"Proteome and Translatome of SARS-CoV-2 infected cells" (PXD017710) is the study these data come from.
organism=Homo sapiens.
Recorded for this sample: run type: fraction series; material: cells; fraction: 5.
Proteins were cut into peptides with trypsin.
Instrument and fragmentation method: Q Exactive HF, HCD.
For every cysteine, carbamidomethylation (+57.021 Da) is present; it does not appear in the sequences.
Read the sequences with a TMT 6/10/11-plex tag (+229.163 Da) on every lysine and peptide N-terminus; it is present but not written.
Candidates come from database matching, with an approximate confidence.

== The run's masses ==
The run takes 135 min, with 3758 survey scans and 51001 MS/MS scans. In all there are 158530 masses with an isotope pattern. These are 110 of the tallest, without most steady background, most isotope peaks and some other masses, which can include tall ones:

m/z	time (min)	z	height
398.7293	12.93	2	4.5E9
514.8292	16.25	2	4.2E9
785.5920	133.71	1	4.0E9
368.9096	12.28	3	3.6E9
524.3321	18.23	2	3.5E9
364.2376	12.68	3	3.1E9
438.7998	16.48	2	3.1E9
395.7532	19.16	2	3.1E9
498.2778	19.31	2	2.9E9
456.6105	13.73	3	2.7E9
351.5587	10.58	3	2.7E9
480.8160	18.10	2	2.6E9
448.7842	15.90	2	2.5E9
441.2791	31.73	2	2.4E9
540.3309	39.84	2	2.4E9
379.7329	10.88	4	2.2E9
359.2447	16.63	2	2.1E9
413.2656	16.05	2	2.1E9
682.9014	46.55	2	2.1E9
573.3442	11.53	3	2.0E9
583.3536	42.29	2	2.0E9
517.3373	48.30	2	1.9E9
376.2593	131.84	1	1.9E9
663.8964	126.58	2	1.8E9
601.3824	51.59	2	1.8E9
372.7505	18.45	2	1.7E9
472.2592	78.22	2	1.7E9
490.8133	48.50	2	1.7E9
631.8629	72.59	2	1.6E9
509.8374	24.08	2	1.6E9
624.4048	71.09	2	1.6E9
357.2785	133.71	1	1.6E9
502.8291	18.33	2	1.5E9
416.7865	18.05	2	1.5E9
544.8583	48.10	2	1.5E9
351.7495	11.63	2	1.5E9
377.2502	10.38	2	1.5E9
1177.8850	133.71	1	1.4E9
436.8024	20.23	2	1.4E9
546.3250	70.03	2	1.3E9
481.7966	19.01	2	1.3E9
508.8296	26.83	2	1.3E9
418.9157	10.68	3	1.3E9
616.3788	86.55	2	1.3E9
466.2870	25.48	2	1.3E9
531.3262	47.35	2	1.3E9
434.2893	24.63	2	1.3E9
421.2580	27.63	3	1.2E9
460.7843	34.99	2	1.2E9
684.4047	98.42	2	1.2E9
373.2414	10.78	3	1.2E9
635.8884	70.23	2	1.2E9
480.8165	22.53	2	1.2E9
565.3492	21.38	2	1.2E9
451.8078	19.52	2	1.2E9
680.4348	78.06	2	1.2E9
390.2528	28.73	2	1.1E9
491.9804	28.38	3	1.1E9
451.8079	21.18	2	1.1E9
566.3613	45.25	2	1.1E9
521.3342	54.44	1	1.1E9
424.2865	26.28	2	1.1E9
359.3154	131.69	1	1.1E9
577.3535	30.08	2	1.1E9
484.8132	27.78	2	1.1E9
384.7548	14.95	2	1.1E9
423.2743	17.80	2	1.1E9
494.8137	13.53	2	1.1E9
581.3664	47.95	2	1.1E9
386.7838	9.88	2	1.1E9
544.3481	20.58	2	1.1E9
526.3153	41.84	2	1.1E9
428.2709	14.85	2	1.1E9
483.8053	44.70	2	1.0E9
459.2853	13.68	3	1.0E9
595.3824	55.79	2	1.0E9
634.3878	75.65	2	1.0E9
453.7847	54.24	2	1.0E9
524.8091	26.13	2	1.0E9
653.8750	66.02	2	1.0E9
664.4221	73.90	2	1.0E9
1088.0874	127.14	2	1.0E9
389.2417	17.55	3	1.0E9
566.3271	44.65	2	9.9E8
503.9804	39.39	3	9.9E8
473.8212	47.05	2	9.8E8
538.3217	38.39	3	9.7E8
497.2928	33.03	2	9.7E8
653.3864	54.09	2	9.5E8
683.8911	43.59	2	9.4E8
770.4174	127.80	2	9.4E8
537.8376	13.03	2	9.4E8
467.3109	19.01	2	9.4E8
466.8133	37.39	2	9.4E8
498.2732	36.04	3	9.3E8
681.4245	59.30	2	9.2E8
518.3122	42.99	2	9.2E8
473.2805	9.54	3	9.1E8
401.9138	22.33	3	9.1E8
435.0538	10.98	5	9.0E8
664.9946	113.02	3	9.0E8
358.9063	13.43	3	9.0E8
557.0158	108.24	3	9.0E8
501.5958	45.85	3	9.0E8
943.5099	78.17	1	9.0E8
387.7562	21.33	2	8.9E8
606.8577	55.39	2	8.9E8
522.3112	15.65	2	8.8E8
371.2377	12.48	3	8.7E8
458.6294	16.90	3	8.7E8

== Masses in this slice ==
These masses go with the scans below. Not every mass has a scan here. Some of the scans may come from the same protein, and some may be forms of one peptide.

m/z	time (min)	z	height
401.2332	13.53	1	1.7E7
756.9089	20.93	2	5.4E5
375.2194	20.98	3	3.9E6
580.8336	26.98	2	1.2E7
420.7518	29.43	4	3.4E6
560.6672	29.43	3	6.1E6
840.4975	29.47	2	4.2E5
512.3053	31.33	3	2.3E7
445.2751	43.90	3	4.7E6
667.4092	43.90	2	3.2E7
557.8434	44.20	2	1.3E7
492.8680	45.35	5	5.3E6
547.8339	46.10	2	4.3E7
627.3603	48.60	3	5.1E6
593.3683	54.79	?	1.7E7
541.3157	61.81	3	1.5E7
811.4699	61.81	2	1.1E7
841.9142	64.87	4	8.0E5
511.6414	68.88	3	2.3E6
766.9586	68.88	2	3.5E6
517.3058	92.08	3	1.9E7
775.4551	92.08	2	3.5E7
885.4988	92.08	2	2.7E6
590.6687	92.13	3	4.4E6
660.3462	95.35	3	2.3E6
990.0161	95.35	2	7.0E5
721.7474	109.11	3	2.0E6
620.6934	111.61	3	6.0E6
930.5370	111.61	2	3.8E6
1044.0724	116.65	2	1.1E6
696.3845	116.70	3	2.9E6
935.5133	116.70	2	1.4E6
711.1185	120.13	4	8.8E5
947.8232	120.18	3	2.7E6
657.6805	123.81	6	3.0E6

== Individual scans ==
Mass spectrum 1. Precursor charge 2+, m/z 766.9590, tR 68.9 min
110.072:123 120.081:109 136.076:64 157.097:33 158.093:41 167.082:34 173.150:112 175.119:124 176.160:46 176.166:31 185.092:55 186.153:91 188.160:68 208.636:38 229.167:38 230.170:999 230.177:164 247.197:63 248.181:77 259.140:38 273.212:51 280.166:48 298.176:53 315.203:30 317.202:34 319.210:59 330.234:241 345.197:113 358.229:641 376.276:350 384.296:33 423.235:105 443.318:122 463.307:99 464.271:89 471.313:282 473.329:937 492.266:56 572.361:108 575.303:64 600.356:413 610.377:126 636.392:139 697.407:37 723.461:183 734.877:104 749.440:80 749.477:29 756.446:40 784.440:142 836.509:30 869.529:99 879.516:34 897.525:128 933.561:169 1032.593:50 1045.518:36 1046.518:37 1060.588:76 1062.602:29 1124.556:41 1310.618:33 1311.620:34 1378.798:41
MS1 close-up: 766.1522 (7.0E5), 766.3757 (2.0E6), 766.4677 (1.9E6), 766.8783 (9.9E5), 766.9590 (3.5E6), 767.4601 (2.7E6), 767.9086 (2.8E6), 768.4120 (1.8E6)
Ranked matches:
1. QIEPSLYPK, probability 99%
Marked peaks: 376.276 -> y1, 473.329 -> y2, 636.392 -> y3, 749.477 -> y4, 836.509 -> y5, 933.561 -> y6, 1062.602 -> y7, 358.229 -> b1, 471.313 -> b2, 600.356 -> b3, 697.407 -> b4, 784.440 -> b5, 897.525 -> b6, 1060.588 -> b7, 879.516 -> b6-H2O, 330.234 -> a1, 443.318 -> a2, 572.361 -> a3, 756.446 -> a5, 869.529 -> a6, 1032.593 -> a7, 157.097 -> int PS-CO, 167.082 -> int PS-H2O, 185.092 -> int PS, 280.166 -> int PSL-H2O, 298.176 -> int PSL, 136.076 -> Y immonium, 230.170 -> intact tag

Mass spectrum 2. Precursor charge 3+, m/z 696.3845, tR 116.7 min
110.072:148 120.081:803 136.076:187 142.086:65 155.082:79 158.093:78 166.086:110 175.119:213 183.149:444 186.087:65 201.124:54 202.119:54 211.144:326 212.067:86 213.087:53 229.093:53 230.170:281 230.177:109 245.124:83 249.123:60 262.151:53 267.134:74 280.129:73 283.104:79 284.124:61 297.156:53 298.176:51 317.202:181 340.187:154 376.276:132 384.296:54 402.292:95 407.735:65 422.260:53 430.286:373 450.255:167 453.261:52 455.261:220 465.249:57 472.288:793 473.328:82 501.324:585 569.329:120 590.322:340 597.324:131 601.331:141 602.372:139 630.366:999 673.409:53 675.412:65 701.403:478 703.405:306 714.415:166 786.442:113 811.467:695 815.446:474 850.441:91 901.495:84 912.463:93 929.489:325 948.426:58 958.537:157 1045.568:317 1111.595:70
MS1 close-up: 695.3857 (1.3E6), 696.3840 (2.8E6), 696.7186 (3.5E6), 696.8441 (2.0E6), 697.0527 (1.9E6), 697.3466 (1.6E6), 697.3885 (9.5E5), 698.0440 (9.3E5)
Ranked matches:
1. SLAEANNLSFPLEPLSR, probability 99%
Marked peaks: 175.119 -> y1, 262.151 -> y2, 472.288 -> y4, 601.331 -> y5, 714.415 -> y6, 811.467 -> y7, 958.537 -> y8, 1045.568 -> y9, 317.202 -> b1, 430.286 -> b2, 501.324 -> b3, 630.366 -> b4, 701.403 -> b5, 815.446 -> b6, 929.489 -> b7, 158.093 -> y1-NH3, 245.124 -> y2-NH3, 455.261 -> y4-NH3, 912.463 -> b7-NH3, 1111.595 -> b9-H2O, 402.292 -> a2, 473.328 -> a3, 602.372 -> a4, 673.409 -> a5, 901.495 -> a7, 183.149 -> int PL-CO, 186.087 -> int AN, 201.124 -> int LS, 211.144 -> int PL, 229.093 -> int NN, 298.176 -> int PLS, 340.187 -> int PLE, 120.081 -> F immonium, 230.170 -> intact tag

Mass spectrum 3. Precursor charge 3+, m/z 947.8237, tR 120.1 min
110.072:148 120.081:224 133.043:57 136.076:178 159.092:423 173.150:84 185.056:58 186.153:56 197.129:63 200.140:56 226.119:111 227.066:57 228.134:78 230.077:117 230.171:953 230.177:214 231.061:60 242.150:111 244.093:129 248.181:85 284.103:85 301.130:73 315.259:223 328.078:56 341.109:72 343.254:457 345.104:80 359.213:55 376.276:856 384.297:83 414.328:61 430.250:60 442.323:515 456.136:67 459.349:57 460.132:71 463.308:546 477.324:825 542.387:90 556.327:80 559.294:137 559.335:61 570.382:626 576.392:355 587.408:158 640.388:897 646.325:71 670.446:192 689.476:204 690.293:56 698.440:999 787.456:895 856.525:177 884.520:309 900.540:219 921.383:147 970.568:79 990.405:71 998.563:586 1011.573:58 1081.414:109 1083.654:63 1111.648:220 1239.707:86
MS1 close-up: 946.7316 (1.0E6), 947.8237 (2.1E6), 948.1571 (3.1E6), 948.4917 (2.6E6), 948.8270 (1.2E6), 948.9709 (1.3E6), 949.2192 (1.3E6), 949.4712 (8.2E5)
Ranked matches:
1. IVQQWNLQDNDDDQLFYTK, probability 99%
Marked peaks: 376.276 -> y1, 477.324 -> y2, 640.388 -> y3, 787.456 -> y4, 900.540 -> y5, 343.254 -> b1, 442.323 -> b2, 570.382 -> b3, 698.440 -> b4, 884.520 -> b5, 998.563 -> b6, 1111.648 -> b7, 1239.707 -> b8, 1011.573 -> y6-NH3, 315.259 -> a1, 414.328 -> a2, 542.387 -> a3, 670.446 -> a4, 856.525 -> a5, 970.568 -> a6, 1083.654 -> a7, 200.140 -> int VQ-CO, 228.134 -> int VQ, 230.077 -> int DN, 231.061 -> int DD, 242.150 -> int LQ, 244.093 -> int QD, 301.130 -> int WN, 345.104 -> int DND, 460.132 -> int DNDD, 120.081 -> F immonium, 136.076 -> Y immonium, 159.092 -> W immonium, 230.171 -> intact tag

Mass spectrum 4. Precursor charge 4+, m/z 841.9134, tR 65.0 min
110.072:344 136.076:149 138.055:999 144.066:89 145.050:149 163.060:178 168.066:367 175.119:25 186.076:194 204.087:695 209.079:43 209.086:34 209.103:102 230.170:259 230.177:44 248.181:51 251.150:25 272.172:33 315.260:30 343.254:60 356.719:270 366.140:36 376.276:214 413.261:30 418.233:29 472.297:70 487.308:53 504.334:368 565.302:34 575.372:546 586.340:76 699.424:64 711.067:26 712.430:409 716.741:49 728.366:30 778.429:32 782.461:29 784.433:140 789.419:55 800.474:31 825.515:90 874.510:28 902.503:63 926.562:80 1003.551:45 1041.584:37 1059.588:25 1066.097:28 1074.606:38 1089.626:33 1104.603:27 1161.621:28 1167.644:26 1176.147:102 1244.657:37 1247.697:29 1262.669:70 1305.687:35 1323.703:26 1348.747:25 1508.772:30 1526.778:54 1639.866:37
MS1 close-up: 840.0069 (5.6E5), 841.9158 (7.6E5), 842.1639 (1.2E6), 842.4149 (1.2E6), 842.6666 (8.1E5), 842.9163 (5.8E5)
Ranked matches:
1. LEN[Glycan:HexNAc2Hex5]ITTGTYTIHAQK, probability 90%
Marked peaks: 376.276 -> y1, 504.334 -> y2, 575.372 -> y3, 712.430 -> y4, 356.719 -> y4++, 825.515 -> y5, 413.261 -> y5++, 926.562 -> y6, 1089.626 -> y7, 1247.697 -> y9, 1348.747 -> y10, 343.254 -> b1, 472.297 -> b2, 586.340 -> b3, 699.424 -> b4, 800.474 -> b5, 1059.588 -> b8, 1323.703 -> b10, 487.308 -> y2-NH3, 782.461 -> b5-H2O, 1041.584 -> b8-H2O, 1305.687 -> b10-H2O, 315.260 -> a1, 138.055 -> HexNAc fragment oxonium, 144.066 -> HexNAc fragment oxonium, 168.066 -> HexNAc-2H2O oxonium, 186.076 -> HexNAc-H2O oxonium, 204.087 -> HexNAc oxonium, 366.140 -> HexHexNAc oxonium, 716.741 -> Y0+++, 784.433 -> Y1+++, 1074.606 -> Y0++, 1176.147 -> Y1++, 209.103 -> int HA, 251.150 -> int IH, 110.072 -> H immonium, 136.076 -> Y immonium, 230.170 -> intact tag

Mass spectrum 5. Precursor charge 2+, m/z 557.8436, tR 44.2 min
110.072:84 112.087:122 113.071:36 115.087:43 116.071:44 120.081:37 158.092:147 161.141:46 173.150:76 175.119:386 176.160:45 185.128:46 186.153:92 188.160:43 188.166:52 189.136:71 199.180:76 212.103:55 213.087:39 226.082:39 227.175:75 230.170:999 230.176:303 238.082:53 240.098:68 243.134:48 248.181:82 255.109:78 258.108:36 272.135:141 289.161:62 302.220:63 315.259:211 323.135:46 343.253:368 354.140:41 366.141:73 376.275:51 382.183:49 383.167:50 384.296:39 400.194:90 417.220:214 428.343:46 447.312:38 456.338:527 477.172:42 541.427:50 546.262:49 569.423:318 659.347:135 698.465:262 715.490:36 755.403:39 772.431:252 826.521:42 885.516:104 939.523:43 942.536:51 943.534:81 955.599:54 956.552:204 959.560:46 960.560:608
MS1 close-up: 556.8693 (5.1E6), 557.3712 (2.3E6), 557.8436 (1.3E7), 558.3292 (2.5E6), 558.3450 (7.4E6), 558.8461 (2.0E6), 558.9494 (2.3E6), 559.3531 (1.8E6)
Ranked matches:
1. ILIEQNR, probability 99%
Marked peaks: 175.119 -> y1, 289.161 -> y2, 417.220 -> y3, 546.262 -> y4, 659.347 -> y5, 772.431 -> y6, 343.253 -> b1, 456.338 -> b2, 569.423 -> b3, 698.465 -> b4, 826.521 -> b5, 158.092 -> y1-NH3, 272.135 -> y2-NH3, 400.194 -> y3-NH3, 755.403 -> y6-NH3, 315.259 -> a1, 428.343 -> a2, 541.427 -> a3, 199.180 -> int LI-CO, 227.175 -> int LI, 240.098 -> int EQ-H2O, 243.134 -> int IE, 258.108 -> int EQ, 112.087 -> R-NH3 immonium, 230.170 -> intact tag

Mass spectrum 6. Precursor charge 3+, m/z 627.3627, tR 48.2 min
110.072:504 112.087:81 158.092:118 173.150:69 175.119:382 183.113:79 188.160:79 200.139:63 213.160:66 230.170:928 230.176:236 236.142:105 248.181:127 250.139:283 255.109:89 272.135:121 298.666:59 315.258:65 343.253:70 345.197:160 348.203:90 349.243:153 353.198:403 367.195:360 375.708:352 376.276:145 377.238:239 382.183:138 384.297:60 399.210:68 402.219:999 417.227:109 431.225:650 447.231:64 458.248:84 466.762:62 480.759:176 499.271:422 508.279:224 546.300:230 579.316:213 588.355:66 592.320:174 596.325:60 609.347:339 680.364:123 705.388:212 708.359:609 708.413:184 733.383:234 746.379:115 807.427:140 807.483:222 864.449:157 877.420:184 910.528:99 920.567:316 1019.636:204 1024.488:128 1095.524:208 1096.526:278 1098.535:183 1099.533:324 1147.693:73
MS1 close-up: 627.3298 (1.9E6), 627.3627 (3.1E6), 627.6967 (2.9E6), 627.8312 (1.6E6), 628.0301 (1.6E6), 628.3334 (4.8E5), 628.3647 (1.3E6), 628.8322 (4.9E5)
Ranked matches:
1. DGPPHQVLVVPLHSR, probability 99%
Marked peaks: 175.119 -> y1, 399.210 -> y3, 609.347 -> y5, 708.413 -> y6, 807.483 -> y7, 920.567 -> y8, 1019.636 -> y9, 1147.693 -> y10, 345.197 -> b1, 402.219 -> b2, 499.271 -> b3, 596.325 -> b4, 733.383 -> b5, 367.195 -> b5++, 431.225 -> b6++, 480.759 -> b7++, 158.092 -> y1-NH3, 382.183 -> y3-NH3, 592.320 -> y5-NH3, 705.388 -> a5, 213.160 -> int VL, 348.203 -> int PLH, 110.072 -> H immonium, 112.087 -> R-NH3 immonium, 230.170 -> intact tag
Probable co-eluting peptide: FMAEVGTNR (2+, m/z 627.33): 447.231 -> y4, 508.279 -> b2, 546.300 -> y5, 579.316 -> b3, 708.359 -> b4, 746.379 -> y7, 807.427 -> b5, 864.449 -> b6, 877.420 -> y8

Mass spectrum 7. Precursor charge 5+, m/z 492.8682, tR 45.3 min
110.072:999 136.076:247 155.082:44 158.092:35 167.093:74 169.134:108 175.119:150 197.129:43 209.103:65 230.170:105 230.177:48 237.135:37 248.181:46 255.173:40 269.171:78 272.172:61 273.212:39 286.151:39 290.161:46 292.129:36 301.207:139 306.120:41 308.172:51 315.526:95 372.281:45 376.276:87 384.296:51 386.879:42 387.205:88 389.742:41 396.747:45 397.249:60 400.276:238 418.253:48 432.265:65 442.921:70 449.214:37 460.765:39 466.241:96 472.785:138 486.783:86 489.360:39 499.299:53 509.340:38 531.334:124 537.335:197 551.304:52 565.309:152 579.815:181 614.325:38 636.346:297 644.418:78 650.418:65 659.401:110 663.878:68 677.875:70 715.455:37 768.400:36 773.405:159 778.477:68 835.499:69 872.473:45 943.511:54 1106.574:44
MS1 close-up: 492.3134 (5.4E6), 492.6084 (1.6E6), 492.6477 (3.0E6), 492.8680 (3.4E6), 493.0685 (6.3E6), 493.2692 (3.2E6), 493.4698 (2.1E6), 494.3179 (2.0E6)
Ranked matches:
1. AVHLQGHEGPVYAVHAVYQR, probability 99%
Marked peaks: 175.119 -> y1, 466.241 -> y3, 565.309 -> y4, 636.346 -> y5, 773.405 -> y6, 387.205 -> y6++, 872.473 -> y7, 943.511 -> y8, 1106.574 -> y9, 301.207 -> b1, 400.276 -> b2, 537.335 -> b3, 269.171 -> b3++, 650.418 -> b4, 778.477 -> b5, 389.742 -> b5++, 835.499 -> b6, 418.253 -> b6++, 486.783 -> b7++, 551.304 -> b8++, 579.815 -> b9++, 386.879 -> b9+++, 677.875 -> b11++, 158.092 -> y1-NH3, 286.151 -> y2-NH3, 449.214 -> y3-NH3, 273.212 -> a1, 372.281 -> a2, 509.340 -> a3, 155.082 -> int GP, 169.134 -> int PV-CO, 197.129 -> int PV, 209.103 -> int HA, 237.135 -> int VH, 292.129 -> int YQ, 308.172 -> int AVH, 110.072 -> H immonium, 136.076 -> Y immonium, 230.170 -> intact tag

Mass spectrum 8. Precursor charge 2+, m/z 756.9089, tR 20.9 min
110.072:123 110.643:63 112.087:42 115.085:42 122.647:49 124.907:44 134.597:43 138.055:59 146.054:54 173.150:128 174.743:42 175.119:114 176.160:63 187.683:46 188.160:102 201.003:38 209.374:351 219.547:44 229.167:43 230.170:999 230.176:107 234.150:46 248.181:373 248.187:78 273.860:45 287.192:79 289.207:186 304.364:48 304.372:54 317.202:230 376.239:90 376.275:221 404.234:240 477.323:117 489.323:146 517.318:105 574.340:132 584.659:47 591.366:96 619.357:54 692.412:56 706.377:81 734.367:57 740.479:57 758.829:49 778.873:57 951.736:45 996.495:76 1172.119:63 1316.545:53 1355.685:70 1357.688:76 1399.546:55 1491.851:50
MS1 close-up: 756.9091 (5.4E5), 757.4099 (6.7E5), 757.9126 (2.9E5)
Ranked matches:
1. SSIGCSTNTK, probability 99%
Marked peaks: 376.275 -> y1, 477.323 -> y2, 591.366 -> y3, 692.412 -> y4, 996.495 -> y7, 317.202 -> b1, 404.234 -> b2, 517.318 -> b3, 574.340 -> b4, 734.367 -> b5, 289.207 -> a1, 376.239 -> a2, 489.323 -> a3, 706.377 -> a5, 230.170 -> intact tag

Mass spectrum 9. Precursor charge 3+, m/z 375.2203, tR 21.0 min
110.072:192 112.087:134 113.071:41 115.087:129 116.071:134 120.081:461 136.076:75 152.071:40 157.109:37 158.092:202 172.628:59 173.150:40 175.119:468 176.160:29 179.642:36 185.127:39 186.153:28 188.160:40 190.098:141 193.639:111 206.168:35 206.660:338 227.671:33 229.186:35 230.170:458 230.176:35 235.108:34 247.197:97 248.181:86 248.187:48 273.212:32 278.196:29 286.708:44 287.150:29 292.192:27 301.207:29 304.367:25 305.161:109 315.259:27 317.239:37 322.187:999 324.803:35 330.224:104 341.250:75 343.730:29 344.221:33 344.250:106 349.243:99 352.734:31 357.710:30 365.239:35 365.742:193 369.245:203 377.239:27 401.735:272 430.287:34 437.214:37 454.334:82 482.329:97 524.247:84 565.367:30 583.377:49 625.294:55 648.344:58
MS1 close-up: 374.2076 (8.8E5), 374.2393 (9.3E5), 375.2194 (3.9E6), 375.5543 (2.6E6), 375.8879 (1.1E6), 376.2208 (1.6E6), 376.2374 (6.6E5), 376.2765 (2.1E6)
Ranked matches:
1. RITSDFR, probability 99%
Marked peaks: 175.119 -> y1, 322.187 -> y2, 437.214 -> y3, 524.247 -> y4, 625.294 -> y5, 193.639 -> b1++, 344.221 -> b4++, 401.735 -> b5++, 157.109 -> y1-H2O, 158.092 -> y1-NH3, 305.161 -> y2-NH3, 482.329 -> b2-NH3, 583.377 -> b3-NH3, 292.192 -> b3-NH3++, 112.087 -> R-NH3 immonium, 120.081 -> F immonium, 230.170 -> intact tag

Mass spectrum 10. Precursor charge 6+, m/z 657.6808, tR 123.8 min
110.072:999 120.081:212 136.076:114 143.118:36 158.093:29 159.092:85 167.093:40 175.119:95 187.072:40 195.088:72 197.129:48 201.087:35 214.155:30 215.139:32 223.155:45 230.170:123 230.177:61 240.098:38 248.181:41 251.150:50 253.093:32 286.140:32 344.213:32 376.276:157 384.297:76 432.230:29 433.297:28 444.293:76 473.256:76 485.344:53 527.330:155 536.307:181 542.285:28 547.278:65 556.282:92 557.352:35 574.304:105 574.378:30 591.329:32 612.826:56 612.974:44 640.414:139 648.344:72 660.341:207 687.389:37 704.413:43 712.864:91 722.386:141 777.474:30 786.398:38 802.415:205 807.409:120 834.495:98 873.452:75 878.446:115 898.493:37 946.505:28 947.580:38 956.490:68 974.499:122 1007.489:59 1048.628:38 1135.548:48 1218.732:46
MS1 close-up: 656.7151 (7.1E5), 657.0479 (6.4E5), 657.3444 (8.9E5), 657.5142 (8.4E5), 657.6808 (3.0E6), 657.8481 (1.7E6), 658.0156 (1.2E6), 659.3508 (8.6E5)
Ranked matches:
1. NETLDATHLAEFHQIEGVVADHGLTLGHLM[Oxidation]GVLR with an M+2 precursor, probability 98%
Marked peaks: 175.119 -> y1, 444.293 -> y4, 591.329 -> y5, 704.413 -> y6, 898.493 -> y8, 344.213 -> b1, 473.256 -> b2, 574.304 -> b3, 687.389 -> b4, 802.415 -> b5, 873.452 -> b6, 974.499 -> b7, 556.282 -> b8++, 612.826 -> b9++, 648.344 -> b10++, 712.864 -> b11++, 786.398 -> b12++, 612.974 -> b14+++, 158.093 -> y1-NH3, 527.330 -> y5-CH4SO, 640.414 -> y6-CH4SO, 777.474 -> y7-CH4SO, 834.495 -> y8-CH4SO, 947.580 -> y9-CH4SO, 1048.628 -> y10-CH4SO, 1218.732 -> y12-CH4SO, 956.490 -> b7-H2O, 547.278 -> b8-H2O++, 946.505 -> a7, 167.093 -> int HG-CO, 187.072 -> int DA, 195.088 -> int HG, 197.129 -> int TL-H2O, 201.087 -> int AE, 215.139 -> int TL, 223.155 -> int HL-CO, 251.150 -> int HL, 253.093 -> int DH, 286.140 -> int EGV, 110.072 -> H immonium, 120.081 -> F immonium, 230.170 -> intact tag

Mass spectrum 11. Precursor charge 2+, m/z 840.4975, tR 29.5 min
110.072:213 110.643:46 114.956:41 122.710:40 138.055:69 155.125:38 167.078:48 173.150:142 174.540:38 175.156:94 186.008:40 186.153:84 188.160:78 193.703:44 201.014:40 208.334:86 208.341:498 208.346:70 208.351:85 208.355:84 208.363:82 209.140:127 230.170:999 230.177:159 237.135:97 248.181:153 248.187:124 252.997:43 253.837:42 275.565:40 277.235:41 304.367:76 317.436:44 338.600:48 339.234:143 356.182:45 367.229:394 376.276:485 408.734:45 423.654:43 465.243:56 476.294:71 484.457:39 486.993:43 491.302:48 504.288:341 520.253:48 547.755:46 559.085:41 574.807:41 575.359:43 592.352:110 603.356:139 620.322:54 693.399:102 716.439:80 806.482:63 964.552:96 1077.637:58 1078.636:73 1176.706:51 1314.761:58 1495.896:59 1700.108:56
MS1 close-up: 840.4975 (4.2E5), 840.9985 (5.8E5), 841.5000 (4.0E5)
Ranked matches:
1. HHVLGTITTDK, probability 99%
Marked peaks: 376.276 -> y1, 491.302 -> y2, 592.352 -> y3, 693.399 -> y4, 806.482 -> y5, 964.552 -> y7, 1077.637 -> y8, 1176.706 -> y9, 367.229 -> b1, 504.288 -> b2, 603.356 -> b3, 716.439 -> b4, 339.234 -> a1, 476.294 -> a2, 575.359 -> a3, 110.072 -> H immonium, 230.170 -> intact tag, 1078.636 -> y8 iso1

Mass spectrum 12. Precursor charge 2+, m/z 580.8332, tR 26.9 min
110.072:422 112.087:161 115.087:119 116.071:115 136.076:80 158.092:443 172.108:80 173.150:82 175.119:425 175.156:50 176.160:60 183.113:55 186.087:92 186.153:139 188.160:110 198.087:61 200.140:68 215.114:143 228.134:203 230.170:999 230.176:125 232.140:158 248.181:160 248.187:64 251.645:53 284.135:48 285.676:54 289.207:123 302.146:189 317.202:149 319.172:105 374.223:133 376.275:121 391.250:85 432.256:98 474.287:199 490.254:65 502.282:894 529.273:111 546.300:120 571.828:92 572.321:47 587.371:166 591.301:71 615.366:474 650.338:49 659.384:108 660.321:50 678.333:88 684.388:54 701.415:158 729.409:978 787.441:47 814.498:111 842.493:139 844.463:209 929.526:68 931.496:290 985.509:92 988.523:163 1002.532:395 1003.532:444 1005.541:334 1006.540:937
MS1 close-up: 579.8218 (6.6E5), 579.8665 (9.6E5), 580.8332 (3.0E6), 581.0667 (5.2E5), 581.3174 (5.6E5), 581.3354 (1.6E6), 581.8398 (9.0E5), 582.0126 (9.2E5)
Ranked matches:
1. SGQLNLSGR, probability 99%
Marked peaks: 175.119 -> y1, 232.140 -> y2, 319.172 -> y3, 432.256 -> y4, 546.300 -> y5, 659.384 -> y6, 787.441 -> y7, 844.463 -> y8, 317.202 -> b1, 374.223 -> b2, 502.282 -> b3, 615.366 -> b4, 729.409 -> b5, 842.493 -> b6, 929.526 -> b7, 158.092 -> y1-NH3, 215.114 -> y2-NH3, 302.146 -> y3-NH3, 529.273 -> y5-NH3, 289.207 -> a1, 474.287 -> a3, 587.371 -> a4, 701.415 -> a5, 814.498 -> a6, 571.828 -> precursor-H2O++, 572.321 -> precursor-NH3++, 186.087 -> int GQ, 200.140 -> int LN-CO, 228.134 -> int LN, 112.087 -> R-NH3 immonium, 230.170 -> intact tag

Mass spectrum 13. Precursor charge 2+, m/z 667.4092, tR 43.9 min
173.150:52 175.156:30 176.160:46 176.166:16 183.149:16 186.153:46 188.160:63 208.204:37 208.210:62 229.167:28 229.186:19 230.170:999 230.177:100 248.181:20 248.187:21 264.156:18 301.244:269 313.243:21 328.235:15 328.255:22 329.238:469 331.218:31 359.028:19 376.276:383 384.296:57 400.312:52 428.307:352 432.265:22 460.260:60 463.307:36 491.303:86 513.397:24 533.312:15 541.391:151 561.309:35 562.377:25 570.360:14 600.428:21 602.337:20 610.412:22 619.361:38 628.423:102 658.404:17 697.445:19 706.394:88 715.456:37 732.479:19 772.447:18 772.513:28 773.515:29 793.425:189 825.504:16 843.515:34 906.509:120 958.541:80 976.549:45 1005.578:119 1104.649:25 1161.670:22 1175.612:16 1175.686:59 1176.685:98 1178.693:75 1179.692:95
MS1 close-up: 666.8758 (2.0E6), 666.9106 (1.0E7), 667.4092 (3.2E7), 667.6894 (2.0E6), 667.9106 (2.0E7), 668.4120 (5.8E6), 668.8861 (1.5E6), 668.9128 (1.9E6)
Ranked matches:
1. VVLSSQDK, probability 99%
Marked peaks: 376.276 -> y1, 491.303 -> y2, 619.361 -> y3, 706.394 -> y4, 793.425 -> y5, 906.509 -> y6, 1005.578 -> y7, 329.238 -> b1, 428.307 -> b2, 541.391 -> b3, 628.423 -> b4, 715.456 -> b5, 843.515 -> b6, 958.541 -> b7, 602.337 -> y3-NH3, 610.412 -> b4-H2O, 697.445 -> b5-H2O, 825.504 -> b6-H2O, 301.244 -> a1, 400.312 -> a2, 513.397 -> a3, 600.428 -> a4, 658.404 -> precursor-H2O++, 230.170 -> intact tag

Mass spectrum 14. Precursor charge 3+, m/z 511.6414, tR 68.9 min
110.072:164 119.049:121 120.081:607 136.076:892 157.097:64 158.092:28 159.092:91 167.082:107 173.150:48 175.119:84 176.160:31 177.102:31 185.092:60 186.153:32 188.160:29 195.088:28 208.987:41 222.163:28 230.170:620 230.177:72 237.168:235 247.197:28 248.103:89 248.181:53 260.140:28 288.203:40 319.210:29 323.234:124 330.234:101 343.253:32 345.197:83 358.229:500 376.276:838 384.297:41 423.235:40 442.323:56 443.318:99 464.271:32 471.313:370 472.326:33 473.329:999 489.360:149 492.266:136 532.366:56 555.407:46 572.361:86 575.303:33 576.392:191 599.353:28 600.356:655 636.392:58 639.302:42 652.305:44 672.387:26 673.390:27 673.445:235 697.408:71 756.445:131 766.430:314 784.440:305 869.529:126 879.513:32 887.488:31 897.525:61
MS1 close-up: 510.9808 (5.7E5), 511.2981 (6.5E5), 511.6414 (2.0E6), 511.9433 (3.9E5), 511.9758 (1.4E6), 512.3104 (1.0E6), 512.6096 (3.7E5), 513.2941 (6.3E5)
Same neutral mass as scan 1, at another charge and at about the same time. Shared peaks include that scan's b2, b3, b4, b5, b6, y1, y2 and y3.
Ranked matches:
1. QIEPSLYPK, probability 99%
Marked peaks: 376.276 -> y1, 473.329 -> y2, 237.168 -> y2++, 636.392 -> y3, 358.229 -> b1, 471.313 -> b2, 600.356 -> b3, 697.408 -> b4, 784.440 -> b5, 897.525 -> b6, 766.430 -> b5-H2O, 879.513 -> b6-H2O, 330.234 -> a1, 443.318 -> a2, 572.361 -> a3, 756.445 -> a5, 869.529 -> a6, 157.097 -> int PS-CO, 167.082 -> int PS-H2O, 185.092 -> int PS, 136.076 -> Y immonium, 230.170 -> intact tag

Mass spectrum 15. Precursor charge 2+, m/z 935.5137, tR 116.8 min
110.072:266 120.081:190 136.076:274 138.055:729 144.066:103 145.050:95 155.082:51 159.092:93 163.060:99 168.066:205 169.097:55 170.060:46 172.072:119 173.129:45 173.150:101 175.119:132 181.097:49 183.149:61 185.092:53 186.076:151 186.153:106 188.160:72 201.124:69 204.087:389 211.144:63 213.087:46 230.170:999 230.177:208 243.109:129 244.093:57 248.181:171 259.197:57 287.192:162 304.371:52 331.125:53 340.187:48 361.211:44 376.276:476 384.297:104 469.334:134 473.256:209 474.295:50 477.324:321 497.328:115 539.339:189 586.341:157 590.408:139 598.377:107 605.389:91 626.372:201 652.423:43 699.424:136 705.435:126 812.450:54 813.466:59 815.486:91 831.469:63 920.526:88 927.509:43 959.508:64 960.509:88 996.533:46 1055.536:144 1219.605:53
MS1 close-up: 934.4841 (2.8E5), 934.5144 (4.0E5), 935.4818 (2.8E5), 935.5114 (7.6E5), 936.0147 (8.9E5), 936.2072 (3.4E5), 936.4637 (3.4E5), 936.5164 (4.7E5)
Ranked matches:
1. GPLEWQDYIYK, probability 99%
Marked peaks: 376.276 -> y1, 539.339 -> y2, 652.423 -> y3, 815.486 -> y4, 287.192 -> b1, 497.328 -> b3, 626.372 -> b4, 812.450 -> b5, 1055.536 -> b7, 259.197 -> a1, 469.334 -> a3, 598.377 -> a4, 340.187 -> int PLE, 136.076 -> Y immonium, 159.092 -> W immonium, 230.170 -> intact tag

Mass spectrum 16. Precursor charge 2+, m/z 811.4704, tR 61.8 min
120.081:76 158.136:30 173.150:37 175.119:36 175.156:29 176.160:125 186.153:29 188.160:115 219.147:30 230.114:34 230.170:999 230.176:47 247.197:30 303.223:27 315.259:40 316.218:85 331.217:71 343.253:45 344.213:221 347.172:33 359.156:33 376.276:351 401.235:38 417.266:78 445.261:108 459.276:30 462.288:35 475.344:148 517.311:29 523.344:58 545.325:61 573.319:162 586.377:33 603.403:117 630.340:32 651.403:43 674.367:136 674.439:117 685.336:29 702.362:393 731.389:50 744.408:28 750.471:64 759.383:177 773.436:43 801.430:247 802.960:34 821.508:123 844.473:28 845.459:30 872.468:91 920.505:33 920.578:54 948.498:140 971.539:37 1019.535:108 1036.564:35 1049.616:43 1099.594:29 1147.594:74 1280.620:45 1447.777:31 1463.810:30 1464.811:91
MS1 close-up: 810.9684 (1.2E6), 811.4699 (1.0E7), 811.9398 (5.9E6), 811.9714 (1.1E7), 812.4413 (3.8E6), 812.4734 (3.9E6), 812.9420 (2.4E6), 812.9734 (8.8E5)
Ranked matches:
1. TQNGEIVQFK, probability 99%
Marked peaks: 376.276 -> y1, 523.344 -> y2, 651.403 -> y3, 750.471 -> y4, 1049.616 -> y7, 331.217 -> b1, 459.276 -> b2, 573.319 -> b3, 630.340 -> b4, 759.383 -> b5, 872.468 -> b6, 971.539 -> b7, 1099.594 -> b8, 303.223 -> a1, 545.325 -> a3, 731.389 -> a5, 844.473 -> a6, 802.960 -> precursor-NH3++, 120.081 -> F immonium, 230.170 -> intact tag

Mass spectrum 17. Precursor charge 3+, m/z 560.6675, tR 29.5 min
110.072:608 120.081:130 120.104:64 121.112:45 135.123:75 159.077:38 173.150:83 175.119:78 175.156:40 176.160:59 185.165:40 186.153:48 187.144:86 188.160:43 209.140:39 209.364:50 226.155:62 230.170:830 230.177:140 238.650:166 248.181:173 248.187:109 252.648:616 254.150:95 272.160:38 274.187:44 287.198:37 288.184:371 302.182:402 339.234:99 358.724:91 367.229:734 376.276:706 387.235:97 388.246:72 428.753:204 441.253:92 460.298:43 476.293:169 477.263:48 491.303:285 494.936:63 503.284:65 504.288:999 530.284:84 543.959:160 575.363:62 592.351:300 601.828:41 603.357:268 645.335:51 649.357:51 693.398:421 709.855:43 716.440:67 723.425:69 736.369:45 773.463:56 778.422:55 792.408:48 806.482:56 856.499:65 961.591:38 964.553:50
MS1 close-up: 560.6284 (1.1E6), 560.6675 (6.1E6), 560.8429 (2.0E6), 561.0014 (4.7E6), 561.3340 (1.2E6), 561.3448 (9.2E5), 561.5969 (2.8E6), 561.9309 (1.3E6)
Same neutral mass as scan 11, in a different charge state and at about the same time. Shared peaks include scan 11's b3, b4, y1, y2, y3, y4, y5 and y7.
Ranked matches:
1. HHVLGTITTDK, probability 99%
Marked peaks: 376.276 -> y1, 491.303 -> y2, 592.351 -> y3, 693.398 -> y4, 806.482 -> y5, 964.553 -> y7, 367.229 -> b1, 504.288 -> b2, 252.648 -> b2++, 603.357 -> b3, 302.182 -> b3++, 716.440 -> b4, 358.724 -> b4++, 773.463 -> b5, 387.235 -> b5++, 856.499 -> b6-H2O, 428.753 -> b6-H2O++, 339.234 -> a1, 476.293 -> a2, 575.363 -> a3, 159.077 -> int GT, 254.150 -> int LGT-H2O, 272.160 -> int LGT, 110.072 -> H immonium, 230.170 -> intact tag

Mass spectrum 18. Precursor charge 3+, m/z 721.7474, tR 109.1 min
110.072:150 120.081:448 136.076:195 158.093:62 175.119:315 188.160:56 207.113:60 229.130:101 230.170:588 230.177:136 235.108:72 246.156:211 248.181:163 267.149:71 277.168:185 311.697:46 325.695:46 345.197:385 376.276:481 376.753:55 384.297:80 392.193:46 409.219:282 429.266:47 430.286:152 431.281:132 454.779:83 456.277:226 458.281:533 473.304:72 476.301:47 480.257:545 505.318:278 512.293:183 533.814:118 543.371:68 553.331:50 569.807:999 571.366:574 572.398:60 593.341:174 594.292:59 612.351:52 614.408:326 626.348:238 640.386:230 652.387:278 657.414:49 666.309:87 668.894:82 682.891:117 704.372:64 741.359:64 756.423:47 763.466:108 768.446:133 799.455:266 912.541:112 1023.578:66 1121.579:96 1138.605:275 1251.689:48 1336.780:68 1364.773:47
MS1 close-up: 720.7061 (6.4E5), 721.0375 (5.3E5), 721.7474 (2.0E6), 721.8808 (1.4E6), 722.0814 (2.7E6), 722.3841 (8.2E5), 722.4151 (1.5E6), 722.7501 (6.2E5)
Ranked matches:
1. SRPPLQDDLLFFEK, probability 99%
Marked peaks: 376.276 -> y1, 505.318 -> y2, 652.387 -> y3, 799.455 -> y4, 912.541 -> y5, 473.304 -> b2, 454.779 -> b6++, 1023.578 -> b7, 512.293 -> b7++, 1138.605 -> b8, 569.807 -> b8++, 1251.689 -> b9, 626.348 -> b9++, 1364.773 -> b10, 682.891 -> b10++, 756.423 -> b11++, 456.277 -> b2-NH3, 553.331 -> b3-NH3, 277.168 -> b3-NH3++, 325.695 -> b4-NH3++, 763.466 -> b5-NH3, 1121.579 -> b8-NH3, 1336.780 -> a10, 666.309 -> int PPLQDD, 120.081 -> F immonium, 230.170 -> intact tag

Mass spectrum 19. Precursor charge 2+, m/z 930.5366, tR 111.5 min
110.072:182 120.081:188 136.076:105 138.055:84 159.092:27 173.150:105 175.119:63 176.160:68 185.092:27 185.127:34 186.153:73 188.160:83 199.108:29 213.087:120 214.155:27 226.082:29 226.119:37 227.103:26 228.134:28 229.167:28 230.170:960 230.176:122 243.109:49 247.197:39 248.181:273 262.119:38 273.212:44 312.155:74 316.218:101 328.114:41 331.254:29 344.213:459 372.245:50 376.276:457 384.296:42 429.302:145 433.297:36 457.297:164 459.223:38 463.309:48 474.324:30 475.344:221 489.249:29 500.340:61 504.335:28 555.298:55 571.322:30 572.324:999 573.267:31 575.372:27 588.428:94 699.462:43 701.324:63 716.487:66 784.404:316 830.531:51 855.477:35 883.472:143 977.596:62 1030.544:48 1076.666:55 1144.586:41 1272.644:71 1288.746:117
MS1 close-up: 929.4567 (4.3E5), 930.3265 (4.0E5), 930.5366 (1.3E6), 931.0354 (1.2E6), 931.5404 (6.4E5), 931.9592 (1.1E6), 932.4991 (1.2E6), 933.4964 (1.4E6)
Ranked matches:
1. NLDPDVFNQIVK, probability 99%
Marked peaks: 376.276 -> y1, 475.344 -> y2, 588.428 -> y3, 716.487 -> y4, 830.531 -> y5, 977.596 -> y6, 1076.666 -> y7, 1288.746 -> y9, 344.213 -> b1, 457.297 -> b2, 572.324 -> b3, 784.404 -> b5, 883.472 -> b6, 1030.544 -> b7, 1144.586 -> b8, 1272.644 -> b9, 699.462 -> y4-NH3, 555.298 -> b3-NH3, 316.218 -> a1, 429.302 -> a2, 855.477 -> a6, 185.092 -> int DP-CO, 213.087 -> int DP, 243.109 -> int NQ, 262.119 -> int FN, 312.155 -> int PDV, 328.114 -> int DPD, 459.223 -> int PDVF, 489.249 -> int VFNQ, 573.267 -> int PDVFN, 701.324 -> int PDVFNQ, 120.081 -> F immonium, 230.170 -> intact tag

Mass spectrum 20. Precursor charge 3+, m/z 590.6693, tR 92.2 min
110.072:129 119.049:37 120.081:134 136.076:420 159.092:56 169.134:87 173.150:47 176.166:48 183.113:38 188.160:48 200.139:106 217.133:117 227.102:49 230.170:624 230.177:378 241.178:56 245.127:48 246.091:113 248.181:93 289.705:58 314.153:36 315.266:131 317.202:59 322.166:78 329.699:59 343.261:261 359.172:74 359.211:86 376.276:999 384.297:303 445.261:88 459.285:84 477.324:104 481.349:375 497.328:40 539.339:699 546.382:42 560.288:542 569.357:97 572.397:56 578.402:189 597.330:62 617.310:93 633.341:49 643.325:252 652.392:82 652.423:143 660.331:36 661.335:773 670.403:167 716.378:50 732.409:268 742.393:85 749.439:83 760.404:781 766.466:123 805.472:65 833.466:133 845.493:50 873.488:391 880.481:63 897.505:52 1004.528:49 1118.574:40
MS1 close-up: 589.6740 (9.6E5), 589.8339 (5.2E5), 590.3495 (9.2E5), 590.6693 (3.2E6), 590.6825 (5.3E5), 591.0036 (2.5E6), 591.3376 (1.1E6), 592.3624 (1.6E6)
Ranked matches:
1. SQDTVLMNLYK, probability 99%
Marked peaks: 376.276 -> y1, 539.339 -> y2, 652.423 -> y3, 766.466 -> y4, 897.505 -> y5, 317.202 -> b1, 445.261 -> b2, 560.288 -> b3, 661.335 -> b4, 760.404 -> b5, 873.488 -> b6, 1004.528 -> b7, 1118.574 -> b8, 749.439 -> y4-NH3, 880.481 -> y5-NH3, 643.325 -> b4-H2O, 742.393 -> b5-H2O, 633.341 -> a4, 732.409 -> a5, 845.493 -> a6, 246.091 -> int MN, 359.172 -> int LMN, 136.076 -> Y immonium, 230.170 -> intact tag

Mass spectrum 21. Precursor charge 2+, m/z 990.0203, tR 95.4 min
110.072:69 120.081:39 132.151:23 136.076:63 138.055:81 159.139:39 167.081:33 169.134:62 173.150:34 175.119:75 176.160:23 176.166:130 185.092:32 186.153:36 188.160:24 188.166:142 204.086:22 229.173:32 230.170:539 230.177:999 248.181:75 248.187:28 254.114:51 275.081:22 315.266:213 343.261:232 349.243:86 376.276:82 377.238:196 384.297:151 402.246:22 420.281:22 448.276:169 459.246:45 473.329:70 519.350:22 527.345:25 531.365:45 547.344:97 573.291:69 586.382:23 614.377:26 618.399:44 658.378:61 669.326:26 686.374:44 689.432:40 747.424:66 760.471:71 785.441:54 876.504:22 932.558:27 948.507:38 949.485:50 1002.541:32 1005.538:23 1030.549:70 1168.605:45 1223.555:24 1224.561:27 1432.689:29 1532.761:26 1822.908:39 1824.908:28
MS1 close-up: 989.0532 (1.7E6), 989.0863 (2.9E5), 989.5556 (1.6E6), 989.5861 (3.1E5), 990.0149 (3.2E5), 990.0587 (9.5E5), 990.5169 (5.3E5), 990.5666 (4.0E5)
Ranked matches:
1. FAVAESDCNLAVALNR, probability 99%
Marked peaks: 175.119 -> y1, 402.246 -> y3, 1030.549 -> y9, 573.291 -> y10++, 1432.689 -> y13, 377.238 -> b1, 448.276 -> b2, 547.344 -> b3, 747.424 -> b5, 949.485 -> b7, 1223.555 -> b9, 349.243 -> a1, 420.281 -> a2, 519.350 -> a3, 120.081 -> F immonium, 230.170 -> intact tag, 1224.561 -> b9 iso1

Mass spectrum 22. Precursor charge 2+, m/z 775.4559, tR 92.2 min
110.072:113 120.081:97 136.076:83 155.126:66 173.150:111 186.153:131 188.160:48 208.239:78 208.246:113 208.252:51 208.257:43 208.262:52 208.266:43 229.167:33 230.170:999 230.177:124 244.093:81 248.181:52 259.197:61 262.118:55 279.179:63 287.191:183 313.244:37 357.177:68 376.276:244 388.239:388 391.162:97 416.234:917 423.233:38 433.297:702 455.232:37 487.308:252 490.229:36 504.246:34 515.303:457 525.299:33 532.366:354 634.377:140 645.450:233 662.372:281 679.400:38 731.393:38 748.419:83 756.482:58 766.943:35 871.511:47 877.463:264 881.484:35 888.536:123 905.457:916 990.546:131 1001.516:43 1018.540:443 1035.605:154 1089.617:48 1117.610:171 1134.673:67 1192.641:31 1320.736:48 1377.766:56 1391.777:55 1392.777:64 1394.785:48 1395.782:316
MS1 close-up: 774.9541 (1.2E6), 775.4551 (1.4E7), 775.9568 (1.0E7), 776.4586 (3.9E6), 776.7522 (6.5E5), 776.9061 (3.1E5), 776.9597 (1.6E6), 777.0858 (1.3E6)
Ranked matches:
1. GEVFNELVGK, probability 99%
Marked peaks: 376.276 -> y1, 433.297 -> y2, 532.366 -> y3, 645.450 -> y4, 888.536 -> y6, 1035.605 -> y7, 1134.673 -> y8, 287.191 -> b1, 416.234 -> b2, 515.303 -> b3, 662.372 -> b4, 905.457 -> b6, 1018.540 -> b7, 1117.610 -> b8, 756.482 -> y5-H2O, 871.511 -> y6-NH3, 1001.516 -> b7-NH3, 259.197 -> a1, 388.239 -> a2, 487.308 -> a3, 634.377 -> a4, 877.463 -> a6, 990.546 -> a7, 1089.617 -> a8, 766.943 -> precursor-NH3++, 244.093 -> int NE, 262.118 -> int FN, 357.177 -> int NEL, 391.162 -> int FNE, 490.229 -> int EVFN, 504.246 -> int FNEL, 120.081 -> F immonium, 230.170 -> intact tag

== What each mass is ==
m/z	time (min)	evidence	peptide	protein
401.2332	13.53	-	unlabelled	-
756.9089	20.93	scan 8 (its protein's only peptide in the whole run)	SSIGCSTNTK	CMTR2 (rests on one peptide)
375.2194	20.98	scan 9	RITSDFR	ITGB1
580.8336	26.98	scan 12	SGQLNLSGR	LRRC40
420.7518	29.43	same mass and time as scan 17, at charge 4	HHVLGTITTDK	NOMO1 (or a close relative)
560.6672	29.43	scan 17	HHVLGTITTDK	NOMO1 (or a close relative)
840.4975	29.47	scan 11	HHVLGTITTDK	NOMO1 (or a close relative)
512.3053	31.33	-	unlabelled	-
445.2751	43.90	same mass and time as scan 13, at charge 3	VVLSSQDK	NOMO1 (or a close relative)
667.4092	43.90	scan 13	VVLSSQDK	NOMO1 (or a close relative)
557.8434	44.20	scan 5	ILIEQNR	PLOD2
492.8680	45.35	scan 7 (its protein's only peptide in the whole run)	AVHLQGHEGPVYAVHAVYQR	ELP2 (rests on one peptide)
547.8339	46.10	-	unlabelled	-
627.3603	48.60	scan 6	DGPPHQVLVVPLHSR	TSR1
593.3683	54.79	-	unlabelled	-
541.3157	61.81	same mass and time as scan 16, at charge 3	TQNGEIVQFK	DIP2B
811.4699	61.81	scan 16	TQNGEIVQFK	DIP2B
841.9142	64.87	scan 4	LEN[Glycan:HexNAc2Hex5]ITTGTYTIHAQK	NOMO1 (or a close relative)
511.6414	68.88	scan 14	QIEPSLYPK	RPAP3
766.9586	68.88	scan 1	QIEPSLYPK	RPAP3
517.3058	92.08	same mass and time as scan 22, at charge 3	GEVFNELVGK	ITGB1
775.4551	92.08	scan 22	GEVFNELVGK	ITGB1
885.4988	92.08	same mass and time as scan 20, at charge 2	SQDTVLMNLYK	TSR1
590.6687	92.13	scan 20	SQDTVLMNLYK	TSR1
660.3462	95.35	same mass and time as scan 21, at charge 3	FAVAESDCNLAVALNR	RPAP3
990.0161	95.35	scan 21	FAVAESDCNLAVALNR	RPAP3
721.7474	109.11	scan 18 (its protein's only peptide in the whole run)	SRPPLQDDLLFFEK	MTFR1 (rests on one peptide)
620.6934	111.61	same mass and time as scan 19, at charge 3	NLDPDVFNQIVK	RPAP3
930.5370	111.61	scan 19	NLDPDVFNQIVK	RPAP3
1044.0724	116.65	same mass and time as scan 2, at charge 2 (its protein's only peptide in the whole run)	SLAEANNLSFPLEPLSR	CCNY (rests on one peptide)
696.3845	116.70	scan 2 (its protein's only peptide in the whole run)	SLAEANNLSFPLEPLSR	CCNY (rests on one peptide)
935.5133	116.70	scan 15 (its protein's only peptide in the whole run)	GPLEWQDYIYK	GEMIN6 (rests on one peptide)
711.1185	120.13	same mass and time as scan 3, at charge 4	IVQQWNLQDNDDDQLFYTK	PLOD2
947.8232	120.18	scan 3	IVQQWNLQDNDDDQLFYTK	PLOD2
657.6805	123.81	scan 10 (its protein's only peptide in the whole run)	NETLDATHLAEFHQIEGVVADHGLTLGHLM[Oxidation]GVLR with an M+2 precursor	FARSA (rests on one peptide)

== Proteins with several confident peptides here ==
- Scans 1, 14, 19 and 21: 3 peptides of RNA polymerase II-associated protein 3 (RPAP3, Q9H6T3). These scans cover residues 183-198, 572-580 and 585-596 of its 665 residues.
- Scans 3 and 5: 2 peptides of Procollagen-lysine,2-oxoglutarate 5-dioxygenase 2 (PLOD2, O00469). These scans cover residues 179-197 and 405-411 of its 737 residues.
- Scans 4, 11, 13 and 17: 3 peptides of BOS complex subunit NOMO1 (NOMO1, Q15155). These scans cover residues 367-381, 431-438 and 666-676 of its 1222 residues. Each could also come from a close relative.
- Scans 6 and 20: 2 peptides of Pre-rRNA-processing protein TSR1 homolog (TSR1, Q2NL82). These scans cover residues 79-93 and 761-771 of its 804 residues.
- Scans 9 and 22: 2 peptides of Integrin beta-1 (ITGB1, P05556). These scans cover residues 175-181 and 229-238 of its 798 residues.